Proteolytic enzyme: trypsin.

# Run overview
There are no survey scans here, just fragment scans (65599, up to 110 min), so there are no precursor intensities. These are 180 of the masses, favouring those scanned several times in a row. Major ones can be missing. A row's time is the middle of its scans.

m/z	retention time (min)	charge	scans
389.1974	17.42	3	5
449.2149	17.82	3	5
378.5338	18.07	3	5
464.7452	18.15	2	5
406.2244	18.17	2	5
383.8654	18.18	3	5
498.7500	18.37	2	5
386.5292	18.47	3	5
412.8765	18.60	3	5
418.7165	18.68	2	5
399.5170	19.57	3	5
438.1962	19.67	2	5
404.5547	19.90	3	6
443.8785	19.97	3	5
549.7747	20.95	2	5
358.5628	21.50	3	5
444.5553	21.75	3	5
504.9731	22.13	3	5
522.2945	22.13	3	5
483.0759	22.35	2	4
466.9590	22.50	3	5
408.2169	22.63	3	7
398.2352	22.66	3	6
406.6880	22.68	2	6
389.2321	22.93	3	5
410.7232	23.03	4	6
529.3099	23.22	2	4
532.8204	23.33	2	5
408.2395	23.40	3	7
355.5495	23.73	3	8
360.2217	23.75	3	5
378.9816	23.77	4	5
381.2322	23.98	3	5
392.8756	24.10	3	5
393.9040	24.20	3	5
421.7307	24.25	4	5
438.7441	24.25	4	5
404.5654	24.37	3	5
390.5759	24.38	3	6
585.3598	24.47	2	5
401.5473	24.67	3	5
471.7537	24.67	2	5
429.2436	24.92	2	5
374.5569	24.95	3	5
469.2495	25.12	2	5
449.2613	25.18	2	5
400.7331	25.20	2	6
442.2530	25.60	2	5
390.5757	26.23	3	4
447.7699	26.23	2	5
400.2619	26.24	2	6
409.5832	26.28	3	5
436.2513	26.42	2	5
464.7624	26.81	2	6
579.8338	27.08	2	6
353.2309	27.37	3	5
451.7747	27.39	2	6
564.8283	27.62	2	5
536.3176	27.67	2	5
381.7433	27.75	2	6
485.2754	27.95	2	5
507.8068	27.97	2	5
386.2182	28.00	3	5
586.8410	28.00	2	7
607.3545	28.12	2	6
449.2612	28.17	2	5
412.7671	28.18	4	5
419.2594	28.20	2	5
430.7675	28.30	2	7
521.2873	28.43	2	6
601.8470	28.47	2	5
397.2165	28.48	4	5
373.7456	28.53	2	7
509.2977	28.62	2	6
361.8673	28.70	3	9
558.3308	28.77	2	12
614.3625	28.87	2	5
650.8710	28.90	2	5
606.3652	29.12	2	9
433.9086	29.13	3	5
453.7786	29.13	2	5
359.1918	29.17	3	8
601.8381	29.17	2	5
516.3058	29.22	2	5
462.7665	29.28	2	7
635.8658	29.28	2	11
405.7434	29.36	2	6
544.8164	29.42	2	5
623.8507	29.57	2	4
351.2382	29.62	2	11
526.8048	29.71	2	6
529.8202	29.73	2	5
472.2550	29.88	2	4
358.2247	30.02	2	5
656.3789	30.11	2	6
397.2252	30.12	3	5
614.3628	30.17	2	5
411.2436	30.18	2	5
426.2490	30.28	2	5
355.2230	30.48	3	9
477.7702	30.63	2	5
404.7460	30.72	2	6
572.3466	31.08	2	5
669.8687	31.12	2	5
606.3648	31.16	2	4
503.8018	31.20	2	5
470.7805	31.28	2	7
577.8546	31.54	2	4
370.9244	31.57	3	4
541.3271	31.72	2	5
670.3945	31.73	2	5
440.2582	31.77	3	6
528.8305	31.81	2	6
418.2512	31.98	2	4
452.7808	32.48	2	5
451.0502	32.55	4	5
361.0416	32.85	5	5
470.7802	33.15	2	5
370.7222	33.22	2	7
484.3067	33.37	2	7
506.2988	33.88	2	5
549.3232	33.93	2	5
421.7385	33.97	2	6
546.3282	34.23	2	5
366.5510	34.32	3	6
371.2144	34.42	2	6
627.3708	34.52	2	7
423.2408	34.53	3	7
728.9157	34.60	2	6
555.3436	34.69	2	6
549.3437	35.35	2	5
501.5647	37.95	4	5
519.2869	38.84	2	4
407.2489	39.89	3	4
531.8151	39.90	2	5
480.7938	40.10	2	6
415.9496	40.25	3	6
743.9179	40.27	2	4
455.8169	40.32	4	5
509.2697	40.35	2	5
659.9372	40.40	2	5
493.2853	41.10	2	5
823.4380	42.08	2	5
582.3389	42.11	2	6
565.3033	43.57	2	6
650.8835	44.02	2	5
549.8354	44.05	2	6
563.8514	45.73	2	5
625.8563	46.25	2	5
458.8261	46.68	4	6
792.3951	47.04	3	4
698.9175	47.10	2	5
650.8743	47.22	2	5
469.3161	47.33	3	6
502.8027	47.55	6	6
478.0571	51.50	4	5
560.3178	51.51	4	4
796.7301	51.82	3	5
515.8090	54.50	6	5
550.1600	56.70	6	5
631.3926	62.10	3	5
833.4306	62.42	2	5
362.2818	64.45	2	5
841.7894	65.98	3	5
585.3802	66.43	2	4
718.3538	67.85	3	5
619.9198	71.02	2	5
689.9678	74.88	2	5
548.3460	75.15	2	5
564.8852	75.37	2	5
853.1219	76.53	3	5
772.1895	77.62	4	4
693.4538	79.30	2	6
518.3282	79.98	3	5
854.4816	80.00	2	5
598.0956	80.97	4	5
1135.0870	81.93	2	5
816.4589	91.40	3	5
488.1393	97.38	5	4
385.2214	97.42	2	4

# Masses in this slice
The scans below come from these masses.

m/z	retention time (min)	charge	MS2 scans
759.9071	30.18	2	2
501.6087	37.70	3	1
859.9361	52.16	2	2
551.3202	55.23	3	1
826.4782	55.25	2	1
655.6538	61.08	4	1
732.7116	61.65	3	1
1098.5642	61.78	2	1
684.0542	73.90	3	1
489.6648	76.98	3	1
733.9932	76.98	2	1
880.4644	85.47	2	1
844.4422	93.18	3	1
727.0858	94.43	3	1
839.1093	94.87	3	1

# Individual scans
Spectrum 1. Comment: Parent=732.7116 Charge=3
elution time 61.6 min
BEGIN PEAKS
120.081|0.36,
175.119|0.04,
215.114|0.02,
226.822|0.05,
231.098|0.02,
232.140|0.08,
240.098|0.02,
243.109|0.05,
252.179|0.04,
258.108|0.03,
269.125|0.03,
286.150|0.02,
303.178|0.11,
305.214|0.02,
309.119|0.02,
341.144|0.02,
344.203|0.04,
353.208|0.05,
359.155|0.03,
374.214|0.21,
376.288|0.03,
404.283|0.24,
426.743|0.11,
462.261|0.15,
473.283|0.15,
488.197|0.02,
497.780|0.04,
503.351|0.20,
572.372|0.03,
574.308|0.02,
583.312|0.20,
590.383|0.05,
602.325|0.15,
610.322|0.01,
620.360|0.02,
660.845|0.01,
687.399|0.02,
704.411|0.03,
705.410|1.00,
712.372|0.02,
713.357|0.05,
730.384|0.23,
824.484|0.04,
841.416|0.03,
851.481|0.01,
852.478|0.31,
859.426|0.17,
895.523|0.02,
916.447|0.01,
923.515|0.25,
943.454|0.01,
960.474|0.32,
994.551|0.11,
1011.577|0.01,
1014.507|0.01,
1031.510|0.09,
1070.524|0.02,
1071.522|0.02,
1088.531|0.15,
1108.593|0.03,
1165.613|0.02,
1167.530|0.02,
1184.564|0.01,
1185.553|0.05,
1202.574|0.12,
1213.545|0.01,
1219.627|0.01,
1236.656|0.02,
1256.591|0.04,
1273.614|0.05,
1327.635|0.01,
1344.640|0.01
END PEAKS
Identified fragments: [(175.119, "y1 +R"), (232.140, "y2 +G"), (303.178, "y3 +A"), (374.214, "y4 +A"), (473.283, "y5 +V"), (602.325, "y6 +E"), (730.384, "y7 +Q"), (859.426, "y8 +E"), (960.474, "y9 +T"), (1031.510, "y10 +A"), (1088.531, "y11 +G"), (1202.574, "y12 +N"), (1273.614, "y13 +A"), (1344.640, "y14 +A"), (404.283, "b1 +(tmtpro)-V"), (503.351, "b2 +V"), (590.383, "b3 +S"), (705.410, "b4 +D"), (852.478, "b5 +F"), (923.515, "b6 +A"), (994.551, "b7 +A"), (1108.593, "b8 +N"), (1165.613, "b9 +G"), (1236.656, "b10 +A"), (215.114, "y2-NH3"), (286.150, "y3-NH3"), (712.372, "y7-H2O"), (713.357, "y7-NH3"), (841.416, "y8-H2O"), (943.454, "y9-NH3"), (1070.524, "y11-H2O"), (1184.564, "y12-H2O"), (1185.553, "y12-NH3"), (1256.591, "y13-NH3"), (572.372, "b3-H2O"), (687.399, "b4-H2O"), (1219.627, "b10-NH3"), (376.288, "a1"), (824.484, "a5"), (895.523, "a6"), (231.098, "internal-TE"), (240.098, "internal-EQ-H2O"), (243.109, "internal-ANG"), (258.108, "internal-EQ"), (341.144, "internal-TEQ-H2O"), (359.155, "internal-TEQ"), (488.197, "internal-TEQE"), (120.081, "F immonium"), (305.214, "intact tag"), (1071.522, "y11-H2O M+1")]
ID: (tmtpro)-VVSDFAANGATEQEVAAGR [0.99]

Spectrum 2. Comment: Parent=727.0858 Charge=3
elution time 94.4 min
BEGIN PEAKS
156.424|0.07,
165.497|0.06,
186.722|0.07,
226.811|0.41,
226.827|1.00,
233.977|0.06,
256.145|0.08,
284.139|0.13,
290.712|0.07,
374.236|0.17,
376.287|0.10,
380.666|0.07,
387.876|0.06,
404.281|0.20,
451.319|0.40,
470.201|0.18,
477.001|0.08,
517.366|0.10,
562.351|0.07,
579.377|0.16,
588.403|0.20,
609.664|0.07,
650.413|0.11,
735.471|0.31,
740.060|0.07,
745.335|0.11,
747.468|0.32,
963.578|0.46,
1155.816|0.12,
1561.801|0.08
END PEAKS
Identified fragments: [(451.319, "y1 +K(tmtpro)"), (579.377, "y2 +Q"), (650.413, "y3 +A"), (747.468, "y4 +P"), (374.236, "y4^2"), (404.281, "b1 +(tmtpro)-V"), (517.366, "b2 +L"), (588.403, "b3 +A"), (735.471, "b4 +F"), (963.578, "b6 +LD"), (562.351, "y2-NH3"), (376.287, "a1"), (256.145, "internal-PW-CO"), (284.139, "internal-PW"), (470.201, "internal-DPWA")]
ID: (tmtpro)-VLAFLDPWADPAQK(tmtpro) [0.99]

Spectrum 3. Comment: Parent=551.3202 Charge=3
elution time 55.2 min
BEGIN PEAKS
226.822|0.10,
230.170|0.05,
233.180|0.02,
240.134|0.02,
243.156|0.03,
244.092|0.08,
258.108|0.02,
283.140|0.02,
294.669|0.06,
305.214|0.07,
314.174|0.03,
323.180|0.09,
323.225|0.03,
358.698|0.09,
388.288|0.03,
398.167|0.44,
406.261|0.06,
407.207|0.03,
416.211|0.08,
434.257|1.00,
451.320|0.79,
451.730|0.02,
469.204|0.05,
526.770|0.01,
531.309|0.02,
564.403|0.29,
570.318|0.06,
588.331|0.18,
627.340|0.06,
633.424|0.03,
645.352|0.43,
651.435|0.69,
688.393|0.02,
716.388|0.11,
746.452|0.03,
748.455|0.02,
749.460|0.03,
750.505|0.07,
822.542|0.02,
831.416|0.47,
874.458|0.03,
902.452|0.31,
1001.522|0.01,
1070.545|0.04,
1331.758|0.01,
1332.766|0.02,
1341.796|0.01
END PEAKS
Identified fragments: [(451.320, "y1 +K(tmtpro)"), (564.403, "y2 +L"), (651.435, "y3 +S"), (750.505, "y4 +V"), (434.257, "b1 +(tmtpro)-E"), (531.309, "b2 +P"), (588.331, "b3 +G"), (645.352, "b4 +G"), (716.388, "b5 +A"), (831.416, "b6 +D"), (902.452, "b7 +A"), (1001.522, "b8 +V"), (633.424, "y3-H2O"), (570.318, "b3-H2O"), (627.340, "b4-H2O"), (1070.545, "b9-H2O"), (406.261, "a1"), (688.393, "a5"), (874.458, "a7"), (244.092, "internal-GAD"), (258.108, "internal-ADA"), (283.140, "internal-PGGA"), (398.167, "internal-PGGAD"), (469.204, "internal-PGGADA"), (305.214, "intact tag")]
ID: (tmtpro)-EPGGADAVSLK(tmtpro) [0.99]

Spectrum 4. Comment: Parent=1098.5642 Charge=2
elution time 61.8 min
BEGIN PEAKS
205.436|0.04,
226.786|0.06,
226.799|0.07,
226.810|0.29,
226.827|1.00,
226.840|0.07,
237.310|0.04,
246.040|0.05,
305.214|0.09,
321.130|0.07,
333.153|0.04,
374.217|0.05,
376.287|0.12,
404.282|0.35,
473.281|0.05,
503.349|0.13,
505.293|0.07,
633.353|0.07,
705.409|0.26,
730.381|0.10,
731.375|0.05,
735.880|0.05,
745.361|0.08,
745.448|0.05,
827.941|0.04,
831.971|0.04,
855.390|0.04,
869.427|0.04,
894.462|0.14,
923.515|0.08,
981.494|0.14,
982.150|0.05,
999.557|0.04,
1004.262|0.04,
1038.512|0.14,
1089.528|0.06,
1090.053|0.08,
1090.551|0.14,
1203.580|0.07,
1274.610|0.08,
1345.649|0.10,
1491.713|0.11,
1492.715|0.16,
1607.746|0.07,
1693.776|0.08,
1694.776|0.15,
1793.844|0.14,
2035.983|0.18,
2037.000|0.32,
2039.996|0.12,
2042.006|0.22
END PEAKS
Same neutral mass as scan 1, in a different charge state and at about the same time. Shared peaks include that scan's b1, b2, b4, b6, y4, y5 and y7.
Identified fragments: [(374.217, "y4"), (473.281, "y5 +V"), (730.381, "y7 +QE"), (1491.713, "y15"), (1693.776, "y17 +SD"), (404.282, "b1 +(tmtpro)-V"), (503.349, "b2 +V"), (705.409, "b4 +SD"), (923.515, "b6 +FA"), (376.287, "a1"), (1090.053, "parent-NH3^2"), (305.214, "intact tag"), (1090.551, "parent-NH3^2 M+1"), (1492.715, "y15 M+1"), (1694.776, "y17 M+1")]
ID: (tmtpro)-VVSDFAANGATEQEVAAGR [0.90]

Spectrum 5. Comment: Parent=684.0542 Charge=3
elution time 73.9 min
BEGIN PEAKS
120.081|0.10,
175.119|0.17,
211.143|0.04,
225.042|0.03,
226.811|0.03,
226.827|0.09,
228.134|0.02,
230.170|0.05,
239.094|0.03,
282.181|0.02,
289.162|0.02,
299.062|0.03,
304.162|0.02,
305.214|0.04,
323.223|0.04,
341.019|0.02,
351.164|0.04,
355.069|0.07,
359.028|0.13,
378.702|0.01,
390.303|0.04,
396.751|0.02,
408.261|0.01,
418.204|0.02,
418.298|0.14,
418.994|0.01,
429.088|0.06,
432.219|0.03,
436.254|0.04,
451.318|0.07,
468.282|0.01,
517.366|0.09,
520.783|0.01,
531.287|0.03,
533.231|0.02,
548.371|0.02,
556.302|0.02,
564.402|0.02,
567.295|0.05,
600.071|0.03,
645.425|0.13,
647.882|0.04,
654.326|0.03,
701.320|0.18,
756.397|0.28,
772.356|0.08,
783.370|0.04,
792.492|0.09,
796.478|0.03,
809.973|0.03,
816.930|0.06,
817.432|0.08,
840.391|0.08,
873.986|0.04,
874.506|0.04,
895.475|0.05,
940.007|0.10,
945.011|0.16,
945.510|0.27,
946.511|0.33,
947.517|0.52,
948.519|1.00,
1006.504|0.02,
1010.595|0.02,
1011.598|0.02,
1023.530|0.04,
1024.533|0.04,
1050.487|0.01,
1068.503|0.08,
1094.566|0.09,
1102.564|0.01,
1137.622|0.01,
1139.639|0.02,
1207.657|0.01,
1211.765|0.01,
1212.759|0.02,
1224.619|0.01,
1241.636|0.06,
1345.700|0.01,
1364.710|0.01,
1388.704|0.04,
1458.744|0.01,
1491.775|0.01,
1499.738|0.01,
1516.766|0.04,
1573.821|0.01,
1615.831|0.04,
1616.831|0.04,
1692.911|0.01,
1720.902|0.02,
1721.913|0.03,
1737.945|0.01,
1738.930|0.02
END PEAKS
Identified fragments: [(175.119, "y1 +R"), (304.162, "y2 +E"), (432.219, "y3 +Q"), (531.287, "y4 +V"), (756.397, "y6 +PQ"), (378.702, "y6^2"), (520.783, "y8^2 +QR"), (556.302, "y9^2 +A"), (816.930, "y13^2"), (418.298, "b1 +(tmtpro)-I"), (517.366, "b2 +V"), (645.425, "b3 +Q"), (792.492, "b4 +F"), (1010.595, "b6 +FA"), (647.882, "b8^2 +QR"), (809.973, "b11^2 +PQV"), (895.475, "y7-NH3"), (1023.530, "y8-NH3"), (1094.566, "y9-NH3"), (1241.636, "y10-NH3"), (1388.704, "y11-NH3"), (1516.766, "y12-NH3"), (1615.831, "y13-NH3"), (390.303, "a1"), (120.081, "F immonium"), (305.214, "intact tag"), (817.432, "y13^2 M+1"), (1011.598, "b6 M+1"), (1024.533, "y8-NH3 M+1"), (1616.831, "y13-NH3 M+1")]
ID: (tmtpro)-IVQFFAQRPQVQER [0.99]
Probably co-isolated: (tmtpro)-MMSEGLDPLAPADENR, charge 3, m/z 684.00; its peaks: y2 289.162, y3 418.204, y4 533.231, b2 567.295, b3 654.326, y6 701.320, y7 772.356, b4 783.370, b5 840.391, b7 1068.503

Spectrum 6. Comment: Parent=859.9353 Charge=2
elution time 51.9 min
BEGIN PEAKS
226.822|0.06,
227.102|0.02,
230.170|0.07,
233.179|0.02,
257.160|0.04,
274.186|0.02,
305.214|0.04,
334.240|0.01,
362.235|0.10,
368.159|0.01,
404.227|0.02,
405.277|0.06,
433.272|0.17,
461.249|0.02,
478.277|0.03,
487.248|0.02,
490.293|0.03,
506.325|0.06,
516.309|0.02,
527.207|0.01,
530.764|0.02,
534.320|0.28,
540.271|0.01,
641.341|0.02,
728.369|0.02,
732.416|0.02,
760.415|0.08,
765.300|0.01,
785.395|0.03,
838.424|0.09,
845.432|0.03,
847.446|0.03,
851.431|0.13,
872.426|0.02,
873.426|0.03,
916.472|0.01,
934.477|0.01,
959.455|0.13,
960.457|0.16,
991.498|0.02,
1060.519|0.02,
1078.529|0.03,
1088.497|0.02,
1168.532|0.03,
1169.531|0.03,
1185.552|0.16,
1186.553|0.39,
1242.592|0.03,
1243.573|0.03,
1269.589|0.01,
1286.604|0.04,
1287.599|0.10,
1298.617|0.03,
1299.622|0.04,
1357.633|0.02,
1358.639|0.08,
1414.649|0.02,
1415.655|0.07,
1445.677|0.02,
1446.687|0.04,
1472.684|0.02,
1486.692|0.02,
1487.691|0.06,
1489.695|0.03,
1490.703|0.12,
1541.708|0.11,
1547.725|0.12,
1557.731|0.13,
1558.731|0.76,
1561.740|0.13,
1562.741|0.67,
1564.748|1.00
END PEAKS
Identified fragments: [(274.186, "y2 +VR"), (478.277, "y4 +GF"), (641.341, "y5 +Y"), (728.369, "y6 +S"), (785.395, "y7 +G"), (872.426, "y8 +S"), (959.455, "y9 +S"), (1088.497, "y10 +E"), (1185.552, "y11 +P"), (1286.604, "y12 +T"), (1357.633, "y13 +A"), (362.235, "b1 +(tmtpro)-G"), (433.272, "b2 +A"), (534.320, "b3 +T"), (760.415, "b5 +PE"), (847.446, "b6 +S"), (934.477, "b7 +S"), (991.498, "b8 +G"), (1078.529, "b9 +S"), (1298.617, "b11 +YG"), (1445.677, "b12 +F"), (257.160, "y2-NH3"), (404.227, "y3-NH3"), (461.249, "y4-NH3"), (1168.532, "y11-NH3"), (516.309, "b3-H2O"), (916.472, "b7-H2O"), (1060.519, "b9-H2O"), (334.240, "a1"), (405.277, "a2"), (506.325, "a3"), (732.416, "a5"), (368.159, "internal-YGF"), (305.214, "intact tag"), (960.457, "y9 M+1"), (1169.531, "y11-NH3 M+1"), (1299.622, "b11 M+1")]
ID: (tmtpro)-GATPESSGSYGFVR [0.99]

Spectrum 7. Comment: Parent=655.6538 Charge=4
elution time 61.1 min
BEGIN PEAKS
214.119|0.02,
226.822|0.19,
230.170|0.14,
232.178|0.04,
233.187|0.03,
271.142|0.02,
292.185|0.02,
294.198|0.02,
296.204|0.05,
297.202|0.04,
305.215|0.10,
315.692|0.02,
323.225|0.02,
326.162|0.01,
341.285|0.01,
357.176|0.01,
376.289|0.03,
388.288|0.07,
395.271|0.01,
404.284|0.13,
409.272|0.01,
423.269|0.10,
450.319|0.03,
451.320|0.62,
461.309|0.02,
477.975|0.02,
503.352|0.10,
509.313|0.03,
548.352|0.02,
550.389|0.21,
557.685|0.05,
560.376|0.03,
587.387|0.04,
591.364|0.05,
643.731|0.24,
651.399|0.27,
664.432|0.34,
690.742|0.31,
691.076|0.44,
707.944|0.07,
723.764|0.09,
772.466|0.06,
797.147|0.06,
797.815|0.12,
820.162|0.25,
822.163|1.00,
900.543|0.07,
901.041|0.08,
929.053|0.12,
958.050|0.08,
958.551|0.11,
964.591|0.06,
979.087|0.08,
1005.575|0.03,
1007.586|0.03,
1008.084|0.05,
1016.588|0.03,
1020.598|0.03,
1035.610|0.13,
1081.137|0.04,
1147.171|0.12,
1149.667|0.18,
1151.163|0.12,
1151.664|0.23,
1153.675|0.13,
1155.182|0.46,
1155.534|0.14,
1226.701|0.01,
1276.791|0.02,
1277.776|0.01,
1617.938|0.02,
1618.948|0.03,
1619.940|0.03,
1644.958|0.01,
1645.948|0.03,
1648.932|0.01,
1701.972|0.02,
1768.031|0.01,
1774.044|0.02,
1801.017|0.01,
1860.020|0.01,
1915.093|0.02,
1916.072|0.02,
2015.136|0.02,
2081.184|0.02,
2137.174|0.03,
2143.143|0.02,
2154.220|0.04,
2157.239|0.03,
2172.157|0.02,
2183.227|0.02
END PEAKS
Identified fragments: [(451.320, "y1 +K(tmtpro)"), (550.389, "y2 +V"), (664.432, "y3 +N"), (1020.598, "y7"), (404.284, "b1 +(tmtpro)-V"), (503.352, "b2 +V"), (423.269, "b4^2 +WR"), (477.975, "b7^3 +PGK(tmtpro)"), (557.685, "b10^3 +PAA"), (900.543, "b11^2 +E"), (929.053, "b12^2 +G"), (1035.610, "b14^2 +VN"), (690.742, "b14^3"), (723.764, "b15^3 +V"), (707.944, "b7-NH3^2"), (376.289, "a1"), (651.399, "parent-NH3^4"), (271.142, "internal-GVN"), (357.176, "internal-AEGV"), (587.387, "internal-PGK(tmtpro)"), (305.215, "intact tag"), (691.076, "b14^3 M+1"), (901.041, "b11^2 M+1")]
ID: (tmtpro)-VVWRPGK(tmtpro)PAAEGVNVK(tmtpro) [0.99]

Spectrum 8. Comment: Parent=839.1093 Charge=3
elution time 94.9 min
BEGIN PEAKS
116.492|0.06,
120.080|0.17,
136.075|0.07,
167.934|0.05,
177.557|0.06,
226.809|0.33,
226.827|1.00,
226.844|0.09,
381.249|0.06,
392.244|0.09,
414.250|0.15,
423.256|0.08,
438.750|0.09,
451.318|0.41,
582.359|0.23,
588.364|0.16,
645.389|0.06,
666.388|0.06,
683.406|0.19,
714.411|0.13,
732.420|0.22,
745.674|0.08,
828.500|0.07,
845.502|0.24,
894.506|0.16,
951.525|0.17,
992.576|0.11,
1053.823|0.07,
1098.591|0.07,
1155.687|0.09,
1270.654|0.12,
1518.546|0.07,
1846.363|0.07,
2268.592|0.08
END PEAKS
Identified fragments: [(451.318, "y1 +K(tmtpro)"), (582.359, "y2 +M"), (683.406, "y3 +T"), (894.506, "y5 +PN"), (951.525, "y6 +G"), (1098.591, "y7 +F"), (392.244, "b1 +(tmtpro)-S"), (588.364, "b3 +PV"), (645.389, "b4 +G"), (732.420, "b5 +S"), (845.502, "b6 +L"), (992.576, "b7 +F"), (1270.654, "b9 +YD"), (666.388, "y3-NH3"), (438.750, "y5-H2O^2"), (714.411, "b5-H2O"), (120.080, "F immonium"), (136.075, "Y immonium")]
ID: (tmtpro)-SPVGSLFYDFFGPNTMK(tmtpro) [0.99]

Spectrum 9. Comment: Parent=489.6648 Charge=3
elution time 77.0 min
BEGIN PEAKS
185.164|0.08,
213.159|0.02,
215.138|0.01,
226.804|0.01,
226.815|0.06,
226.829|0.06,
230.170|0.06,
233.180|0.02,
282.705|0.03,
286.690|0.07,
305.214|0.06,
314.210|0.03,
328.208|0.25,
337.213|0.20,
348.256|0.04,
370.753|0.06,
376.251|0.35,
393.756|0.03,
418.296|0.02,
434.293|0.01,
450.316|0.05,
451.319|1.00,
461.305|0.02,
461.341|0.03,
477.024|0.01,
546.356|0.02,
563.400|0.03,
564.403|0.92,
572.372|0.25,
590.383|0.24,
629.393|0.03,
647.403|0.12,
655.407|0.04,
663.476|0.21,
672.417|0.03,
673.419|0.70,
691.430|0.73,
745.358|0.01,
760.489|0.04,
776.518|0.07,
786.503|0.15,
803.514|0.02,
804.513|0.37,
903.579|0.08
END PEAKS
Identified fragments: [(451.319, "y1 +K(tmtpro)"), (564.403, "y2 +I"), (282.705, "y2^2"), (663.476, "y3 +V"), (376.251, "b1 +(tmtpro)-A"), (590.383, "b3 +IT"), (691.430, "b4 +T"), (804.513, "b5 +L"), (903.579, "b6 +V"), (434.293, "y1-NH3"), (572.372, "b3-H2O"), (673.419, "b4-H2O"), (786.503, "b5-H2O"), (348.256, "a1"), (461.341, "a2"), (776.518, "a5"), (185.164, "internal-LV-CO"), (213.159, "internal-LV"), (215.138, "internal-IT"), (305.214, "intact tag")]
ID: (tmtpro)-AITTLVIK(tmtpro) [0.99]

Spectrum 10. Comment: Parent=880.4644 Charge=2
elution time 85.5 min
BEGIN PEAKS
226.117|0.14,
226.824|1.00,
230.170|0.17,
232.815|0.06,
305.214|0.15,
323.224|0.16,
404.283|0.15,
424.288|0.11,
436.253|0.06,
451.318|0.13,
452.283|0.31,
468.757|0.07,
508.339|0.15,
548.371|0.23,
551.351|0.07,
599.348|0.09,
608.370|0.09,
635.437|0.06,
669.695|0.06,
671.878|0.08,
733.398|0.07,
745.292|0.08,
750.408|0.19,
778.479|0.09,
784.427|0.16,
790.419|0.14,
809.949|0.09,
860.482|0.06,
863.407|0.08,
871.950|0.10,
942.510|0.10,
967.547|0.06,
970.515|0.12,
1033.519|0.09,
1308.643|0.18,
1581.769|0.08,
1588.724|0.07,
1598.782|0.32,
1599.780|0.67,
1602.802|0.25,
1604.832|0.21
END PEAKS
Identified fragments: [(790.419, "y6"), (1033.519, "y8 +GW"), (1308.643, "y10 +FQ"), (452.283, "b1 +(tmtpro)-F"), (599.348, "b2 +F"), (784.427, "b4 +QG"), (970.515, "b5 +W"), (424.288, "a1"), (942.510, "a5"), (871.950, "parent-NH3^2"), (305.214, "intact tag")]
ID: (tmtpro)-FFQGWPQIYNR [0.75]

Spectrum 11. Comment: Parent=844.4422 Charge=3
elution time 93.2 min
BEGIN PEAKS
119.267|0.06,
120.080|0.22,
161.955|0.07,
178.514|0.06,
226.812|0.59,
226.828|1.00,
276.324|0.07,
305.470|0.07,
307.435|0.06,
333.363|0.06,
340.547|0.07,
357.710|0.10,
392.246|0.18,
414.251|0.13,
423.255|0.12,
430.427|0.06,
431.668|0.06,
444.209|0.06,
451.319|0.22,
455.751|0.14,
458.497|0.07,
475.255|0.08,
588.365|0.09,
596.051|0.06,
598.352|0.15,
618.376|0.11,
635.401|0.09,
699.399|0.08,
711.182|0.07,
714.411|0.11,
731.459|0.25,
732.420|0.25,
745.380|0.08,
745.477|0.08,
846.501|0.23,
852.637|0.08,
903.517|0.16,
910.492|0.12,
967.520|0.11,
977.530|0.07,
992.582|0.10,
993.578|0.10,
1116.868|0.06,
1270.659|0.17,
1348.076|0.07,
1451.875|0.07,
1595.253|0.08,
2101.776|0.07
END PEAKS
Compared with scan 8, this peptide measures about 16.00 Da heavier. Shared peaks include that scan's b1, b3, b5, b7, b9 and y1. Shifted by that mass: that scan's y2 to 598.352, y3 to 699.399, y5 to 910.492, y6 to 967.520.
Identified fragments: [(451.319, "y1 +K(tmtpro)"), (598.352, "y2 +M(ox)"), (699.399, "y3 +T"), (910.492, "y5 +PN"), (455.751, "y5^2"), (967.520, "y6 +G"), (392.246, "b1 +(tmtpro)-S"), (588.365, "b3 +PV"), (732.420, "b5 +GS"), (992.582, "b7 +LF"), (1270.659, "b9 +YD"), (635.401, "y3-CH4SO"), (846.501, "y5-CH4SO"), (903.517, "y6-CH4SO"), (475.255, "y6-H2O^2"), (714.411, "b5-H2O"), (120.080, "F immonium"), (993.578, "b7 M+1")]
ID: (tmtpro)-SPVGSLFYDFFGPNTM(ox)K(tmtpro) [0.99]

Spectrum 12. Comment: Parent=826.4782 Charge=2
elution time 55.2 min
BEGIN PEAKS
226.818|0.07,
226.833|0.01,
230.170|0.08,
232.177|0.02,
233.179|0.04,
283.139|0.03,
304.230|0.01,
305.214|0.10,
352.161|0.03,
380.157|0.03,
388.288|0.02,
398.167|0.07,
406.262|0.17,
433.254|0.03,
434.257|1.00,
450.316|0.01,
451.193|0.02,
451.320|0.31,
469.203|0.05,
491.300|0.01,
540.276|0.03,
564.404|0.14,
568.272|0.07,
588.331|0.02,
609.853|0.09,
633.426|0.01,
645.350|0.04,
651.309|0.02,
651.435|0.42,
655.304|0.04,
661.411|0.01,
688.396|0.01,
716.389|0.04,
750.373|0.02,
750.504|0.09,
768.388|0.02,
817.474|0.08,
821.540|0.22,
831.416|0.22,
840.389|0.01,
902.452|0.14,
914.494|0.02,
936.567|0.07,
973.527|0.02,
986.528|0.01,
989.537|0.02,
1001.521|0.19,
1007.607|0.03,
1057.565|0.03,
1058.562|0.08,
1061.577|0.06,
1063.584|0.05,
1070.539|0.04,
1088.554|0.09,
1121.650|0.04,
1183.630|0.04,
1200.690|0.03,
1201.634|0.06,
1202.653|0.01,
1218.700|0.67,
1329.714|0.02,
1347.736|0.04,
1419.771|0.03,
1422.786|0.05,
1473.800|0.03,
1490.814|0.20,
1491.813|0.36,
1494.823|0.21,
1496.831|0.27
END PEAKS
The same neutral mass as scan 3, in a different charge state and at about the same time. The peaks in common include that scan's b5, b6, b7, b8, y1, y2, y3 and y4.
Identified fragments: [(451.320, "y1 +K(tmtpro)"), (564.404, "y2 +L"), (651.435, "y3 +S"), (750.504, "y4 +V"), (821.540, "y5 +A"), (936.567, "y6 +D"), (1007.607, "y7 +A"), (1121.650, "y9 +GG"), (1218.700, "y10 +P"), (609.853, "y10^2"), (434.257, "b1 +(tmtpro)-E"), (588.331, "b3 +PG"), (645.350, "b4 +G"), (716.389, "b5 +A"), (831.416, "b6 +D"), (902.452, "b7 +A"), (1001.521, "b8 +V"), (1088.554, "b9 +S"), (1201.634, "b10 +L"), (633.426, "y3-H2O"), (1200.690, "y10-H2O"), (1070.539, "b9-H2O"), (1183.630, "b10-H2O"), (406.262, "a1"), (688.396, "a5"), (973.527, "a8"), (817.474, "parent-H2O^2"), (283.139, "internal-PGGA"), (398.167, "internal-PGGAD"), (469.203, "internal-PGGADA"), (305.214, "intact tag")]
ID: (tmtpro)-EPGGADAVSLK(tmtpro) [0.99]

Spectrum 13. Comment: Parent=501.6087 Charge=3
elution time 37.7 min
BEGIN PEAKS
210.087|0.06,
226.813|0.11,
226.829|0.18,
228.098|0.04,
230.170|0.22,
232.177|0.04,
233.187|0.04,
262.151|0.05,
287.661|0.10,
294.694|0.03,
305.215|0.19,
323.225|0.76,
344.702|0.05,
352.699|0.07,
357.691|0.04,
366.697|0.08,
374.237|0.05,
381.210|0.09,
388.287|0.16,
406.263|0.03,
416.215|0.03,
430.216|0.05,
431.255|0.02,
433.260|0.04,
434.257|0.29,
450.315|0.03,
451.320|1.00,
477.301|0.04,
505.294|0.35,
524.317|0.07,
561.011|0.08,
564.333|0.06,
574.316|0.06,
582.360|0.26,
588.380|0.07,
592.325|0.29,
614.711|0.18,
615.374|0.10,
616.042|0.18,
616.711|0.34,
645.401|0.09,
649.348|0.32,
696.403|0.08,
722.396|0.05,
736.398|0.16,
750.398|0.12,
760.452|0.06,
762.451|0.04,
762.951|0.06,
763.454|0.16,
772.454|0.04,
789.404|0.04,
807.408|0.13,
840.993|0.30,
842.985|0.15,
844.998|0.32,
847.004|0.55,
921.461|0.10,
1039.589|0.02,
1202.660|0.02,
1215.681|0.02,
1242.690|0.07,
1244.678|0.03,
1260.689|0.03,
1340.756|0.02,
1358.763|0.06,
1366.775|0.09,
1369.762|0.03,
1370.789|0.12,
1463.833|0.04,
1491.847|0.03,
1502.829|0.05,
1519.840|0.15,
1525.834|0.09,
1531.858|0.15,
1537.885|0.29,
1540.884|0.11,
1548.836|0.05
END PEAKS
Identified fragments: [(451.320, "y1 +K(tmtpro)"), (582.360, "y2 +M"), (696.403, "y3 +N"), (434.257, "b1 +(tmtpro)-E"), (505.294, "b2 +A"), (592.325, "b3 +S"), (649.348, "b4 +G"), (750.398, "b5 +T"), (921.461, "b7 +GN"), (736.398, "y4-NH3"), (574.316, "b3-H2O"), (789.404, "b6-H2O"), (406.263, "a1"), (477.301, "a2"), (564.333, "a3"), (722.396, "a5"), (305.215, "intact tag")]
ID: (tmtpro)-EASGTGNMK(tmtpro) [0.99]

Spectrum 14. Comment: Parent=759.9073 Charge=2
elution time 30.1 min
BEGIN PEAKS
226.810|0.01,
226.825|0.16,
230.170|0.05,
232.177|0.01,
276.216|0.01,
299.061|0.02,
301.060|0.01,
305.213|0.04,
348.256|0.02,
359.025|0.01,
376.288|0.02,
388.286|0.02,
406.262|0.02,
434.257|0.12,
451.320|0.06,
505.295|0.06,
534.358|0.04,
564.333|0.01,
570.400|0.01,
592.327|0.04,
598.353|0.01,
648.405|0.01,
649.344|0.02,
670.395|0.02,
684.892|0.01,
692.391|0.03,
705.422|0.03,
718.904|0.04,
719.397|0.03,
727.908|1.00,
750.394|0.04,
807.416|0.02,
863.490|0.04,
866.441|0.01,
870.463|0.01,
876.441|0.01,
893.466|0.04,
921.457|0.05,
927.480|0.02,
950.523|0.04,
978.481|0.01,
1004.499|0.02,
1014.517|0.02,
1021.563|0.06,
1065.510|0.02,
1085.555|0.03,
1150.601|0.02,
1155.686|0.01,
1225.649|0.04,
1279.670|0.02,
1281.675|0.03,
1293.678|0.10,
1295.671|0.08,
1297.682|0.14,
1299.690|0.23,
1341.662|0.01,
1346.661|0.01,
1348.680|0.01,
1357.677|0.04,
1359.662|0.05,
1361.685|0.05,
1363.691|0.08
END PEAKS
Compared with scan 13, the neutral mass is about 16.00 Da heavier. The peaks in common include scan 13's b1, b2, b3, b4, b5, b7 and y1. Moved by the same mass: that scan's y2 to 598.353.
Identified fragments: [(451.320, "y1 +K(tmtpro)"), (598.353, "y2 +M(ox)"), (870.463, "y5 +TGN"), (927.480, "y6 +G"), (1014.517, "y7 +S"), (1085.555, "y8 +A"), (434.257, "b1 +(tmtpro)-E"), (505.295, "b2 +A"), (592.327, "b3 +S"), (649.344, "b4 +G"), (750.394, "b5 +T"), (807.416, "b6 +G"), (921.457, "b7 +N"), (534.358, "y2-CH4SO"), (705.422, "y4-CH4SO"), (863.490, "y6-CH4SO"), (950.523, "y7-CH4SO"), (1021.563, "y8-CH4SO"), (1004.499, "b8-CH4SO"), (406.262, "a1"), (564.333, "a3"), (893.466, "a7"), (727.908, "parent-CH4SO^2"), (305.213, "intact tag")]
ID: (tmtpro)-EASGTGNM(ox)K(tmtpro) [0.99]

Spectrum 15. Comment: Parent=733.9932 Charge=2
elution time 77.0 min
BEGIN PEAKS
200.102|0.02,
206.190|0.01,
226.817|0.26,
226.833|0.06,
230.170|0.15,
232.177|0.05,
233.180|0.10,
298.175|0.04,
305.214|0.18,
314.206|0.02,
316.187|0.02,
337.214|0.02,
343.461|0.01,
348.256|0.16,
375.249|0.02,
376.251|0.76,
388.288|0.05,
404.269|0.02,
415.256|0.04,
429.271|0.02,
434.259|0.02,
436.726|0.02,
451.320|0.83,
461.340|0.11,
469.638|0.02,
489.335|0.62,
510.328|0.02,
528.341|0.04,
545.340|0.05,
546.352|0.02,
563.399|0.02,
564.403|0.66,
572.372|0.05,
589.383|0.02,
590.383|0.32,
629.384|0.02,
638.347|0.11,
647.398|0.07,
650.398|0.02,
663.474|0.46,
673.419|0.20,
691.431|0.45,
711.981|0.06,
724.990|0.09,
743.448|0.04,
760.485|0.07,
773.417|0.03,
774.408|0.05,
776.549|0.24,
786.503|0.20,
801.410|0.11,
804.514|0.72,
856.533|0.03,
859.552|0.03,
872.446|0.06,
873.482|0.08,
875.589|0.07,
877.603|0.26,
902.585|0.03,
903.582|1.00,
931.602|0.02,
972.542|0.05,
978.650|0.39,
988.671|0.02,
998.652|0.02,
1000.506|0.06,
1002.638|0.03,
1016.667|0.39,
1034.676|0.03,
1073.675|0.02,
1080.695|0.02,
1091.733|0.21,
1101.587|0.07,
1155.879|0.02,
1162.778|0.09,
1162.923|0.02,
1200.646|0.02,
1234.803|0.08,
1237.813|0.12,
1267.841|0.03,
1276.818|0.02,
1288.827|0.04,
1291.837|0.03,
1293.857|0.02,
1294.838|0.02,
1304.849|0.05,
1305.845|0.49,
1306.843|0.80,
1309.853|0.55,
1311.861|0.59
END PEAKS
The same neutral mass as scan 9, at another charge and at about the same time. Recurring here: that scan's b1, b3, b4, b5, b6, y1, y2 and y3.
Identified fragments: [(451.320, "y1 +K(tmtpro)"), (564.403, "y2 +I"), (663.474, "y3 +V"), (776.549, "y4 +L"), (877.603, "y5 +T"), (978.650, "y6 +T"), (1091.733, "y7 +I"), (376.251, "b1 +(tmtpro)-A"), (489.335, "b2 +I"), (590.383, "b3 +T"), (691.431, "b4 +T"), (804.514, "b5 +L"), (903.582, "b6 +V"), (1016.667, "b7 +I"), (572.372, "b3-H2O"), (673.419, "b4-H2O"), (786.503, "b5-H2O"), (998.652, "b7-H2O"), (348.256, "a1"), (461.340, "a2"), (875.589, "a6"), (988.671, "a7"), (724.990, "parent-H2O^2"), (298.175, "internal-ITT-H2O"), (314.206, "internal-TLV"), (316.187, "internal-ITT"), (415.256, "internal-TTLV"), (429.271, "internal-ITTL"), (305.214, "intact tag")]
ID: (tmtpro)-AITTLVIK(tmtpro) [0.99]
Probably co-isolated: (tmtpro)-EFGYAQVEVVNDSALVR, charge 3, m/z 734.06; its peaks: y5 545.340, b3 638.347, y7 774.408, b4 801.410, b5 872.446, y8 873.482, y9 972.542, b6 1000.506, y10 1101.587

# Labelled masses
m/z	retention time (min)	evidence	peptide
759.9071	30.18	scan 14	(tmtpro)-EASGTGNM(ox)K(tmtpro)
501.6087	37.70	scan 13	(tmtpro)-EASGTGNMK(tmtpro)
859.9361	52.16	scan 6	(tmtpro)-GATPESSGSYGFVR
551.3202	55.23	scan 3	(tmtpro)-EPGGADAVSLK(tmtpro)
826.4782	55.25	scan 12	(tmtpro)-EPGGADAVSLK(tmtpro)
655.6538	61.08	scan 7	(tmtpro)-VVWRPGK(tmtpro)PAAEGVNVK(tmtpro)
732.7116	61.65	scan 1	(tmtpro)-VVSDFAANGATEQEVAAGR
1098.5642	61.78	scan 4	(tmtpro)-VVSDFAANGATEQEVAAGR
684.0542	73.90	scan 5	(tmtpro)-IVQFFAQRPQVQER
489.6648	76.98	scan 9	(tmtpro)-AITTLVIK(tmtpro)
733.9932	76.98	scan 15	(tmtpro)-AITTLVIK(tmtpro)
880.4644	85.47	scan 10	(tmtpro)-FFQGWPQIYNR (uncertain)
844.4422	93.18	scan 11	(tmtpro)-SPVGSLFYDFFGPNTM(ox)K(tmtpro)
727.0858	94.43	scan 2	(tmtpro)-VLAFLDPWADPAQK(tmtpro)
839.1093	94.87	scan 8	(tmtpro)-SPVGSLFYDFFGPNTMK(tmtpro)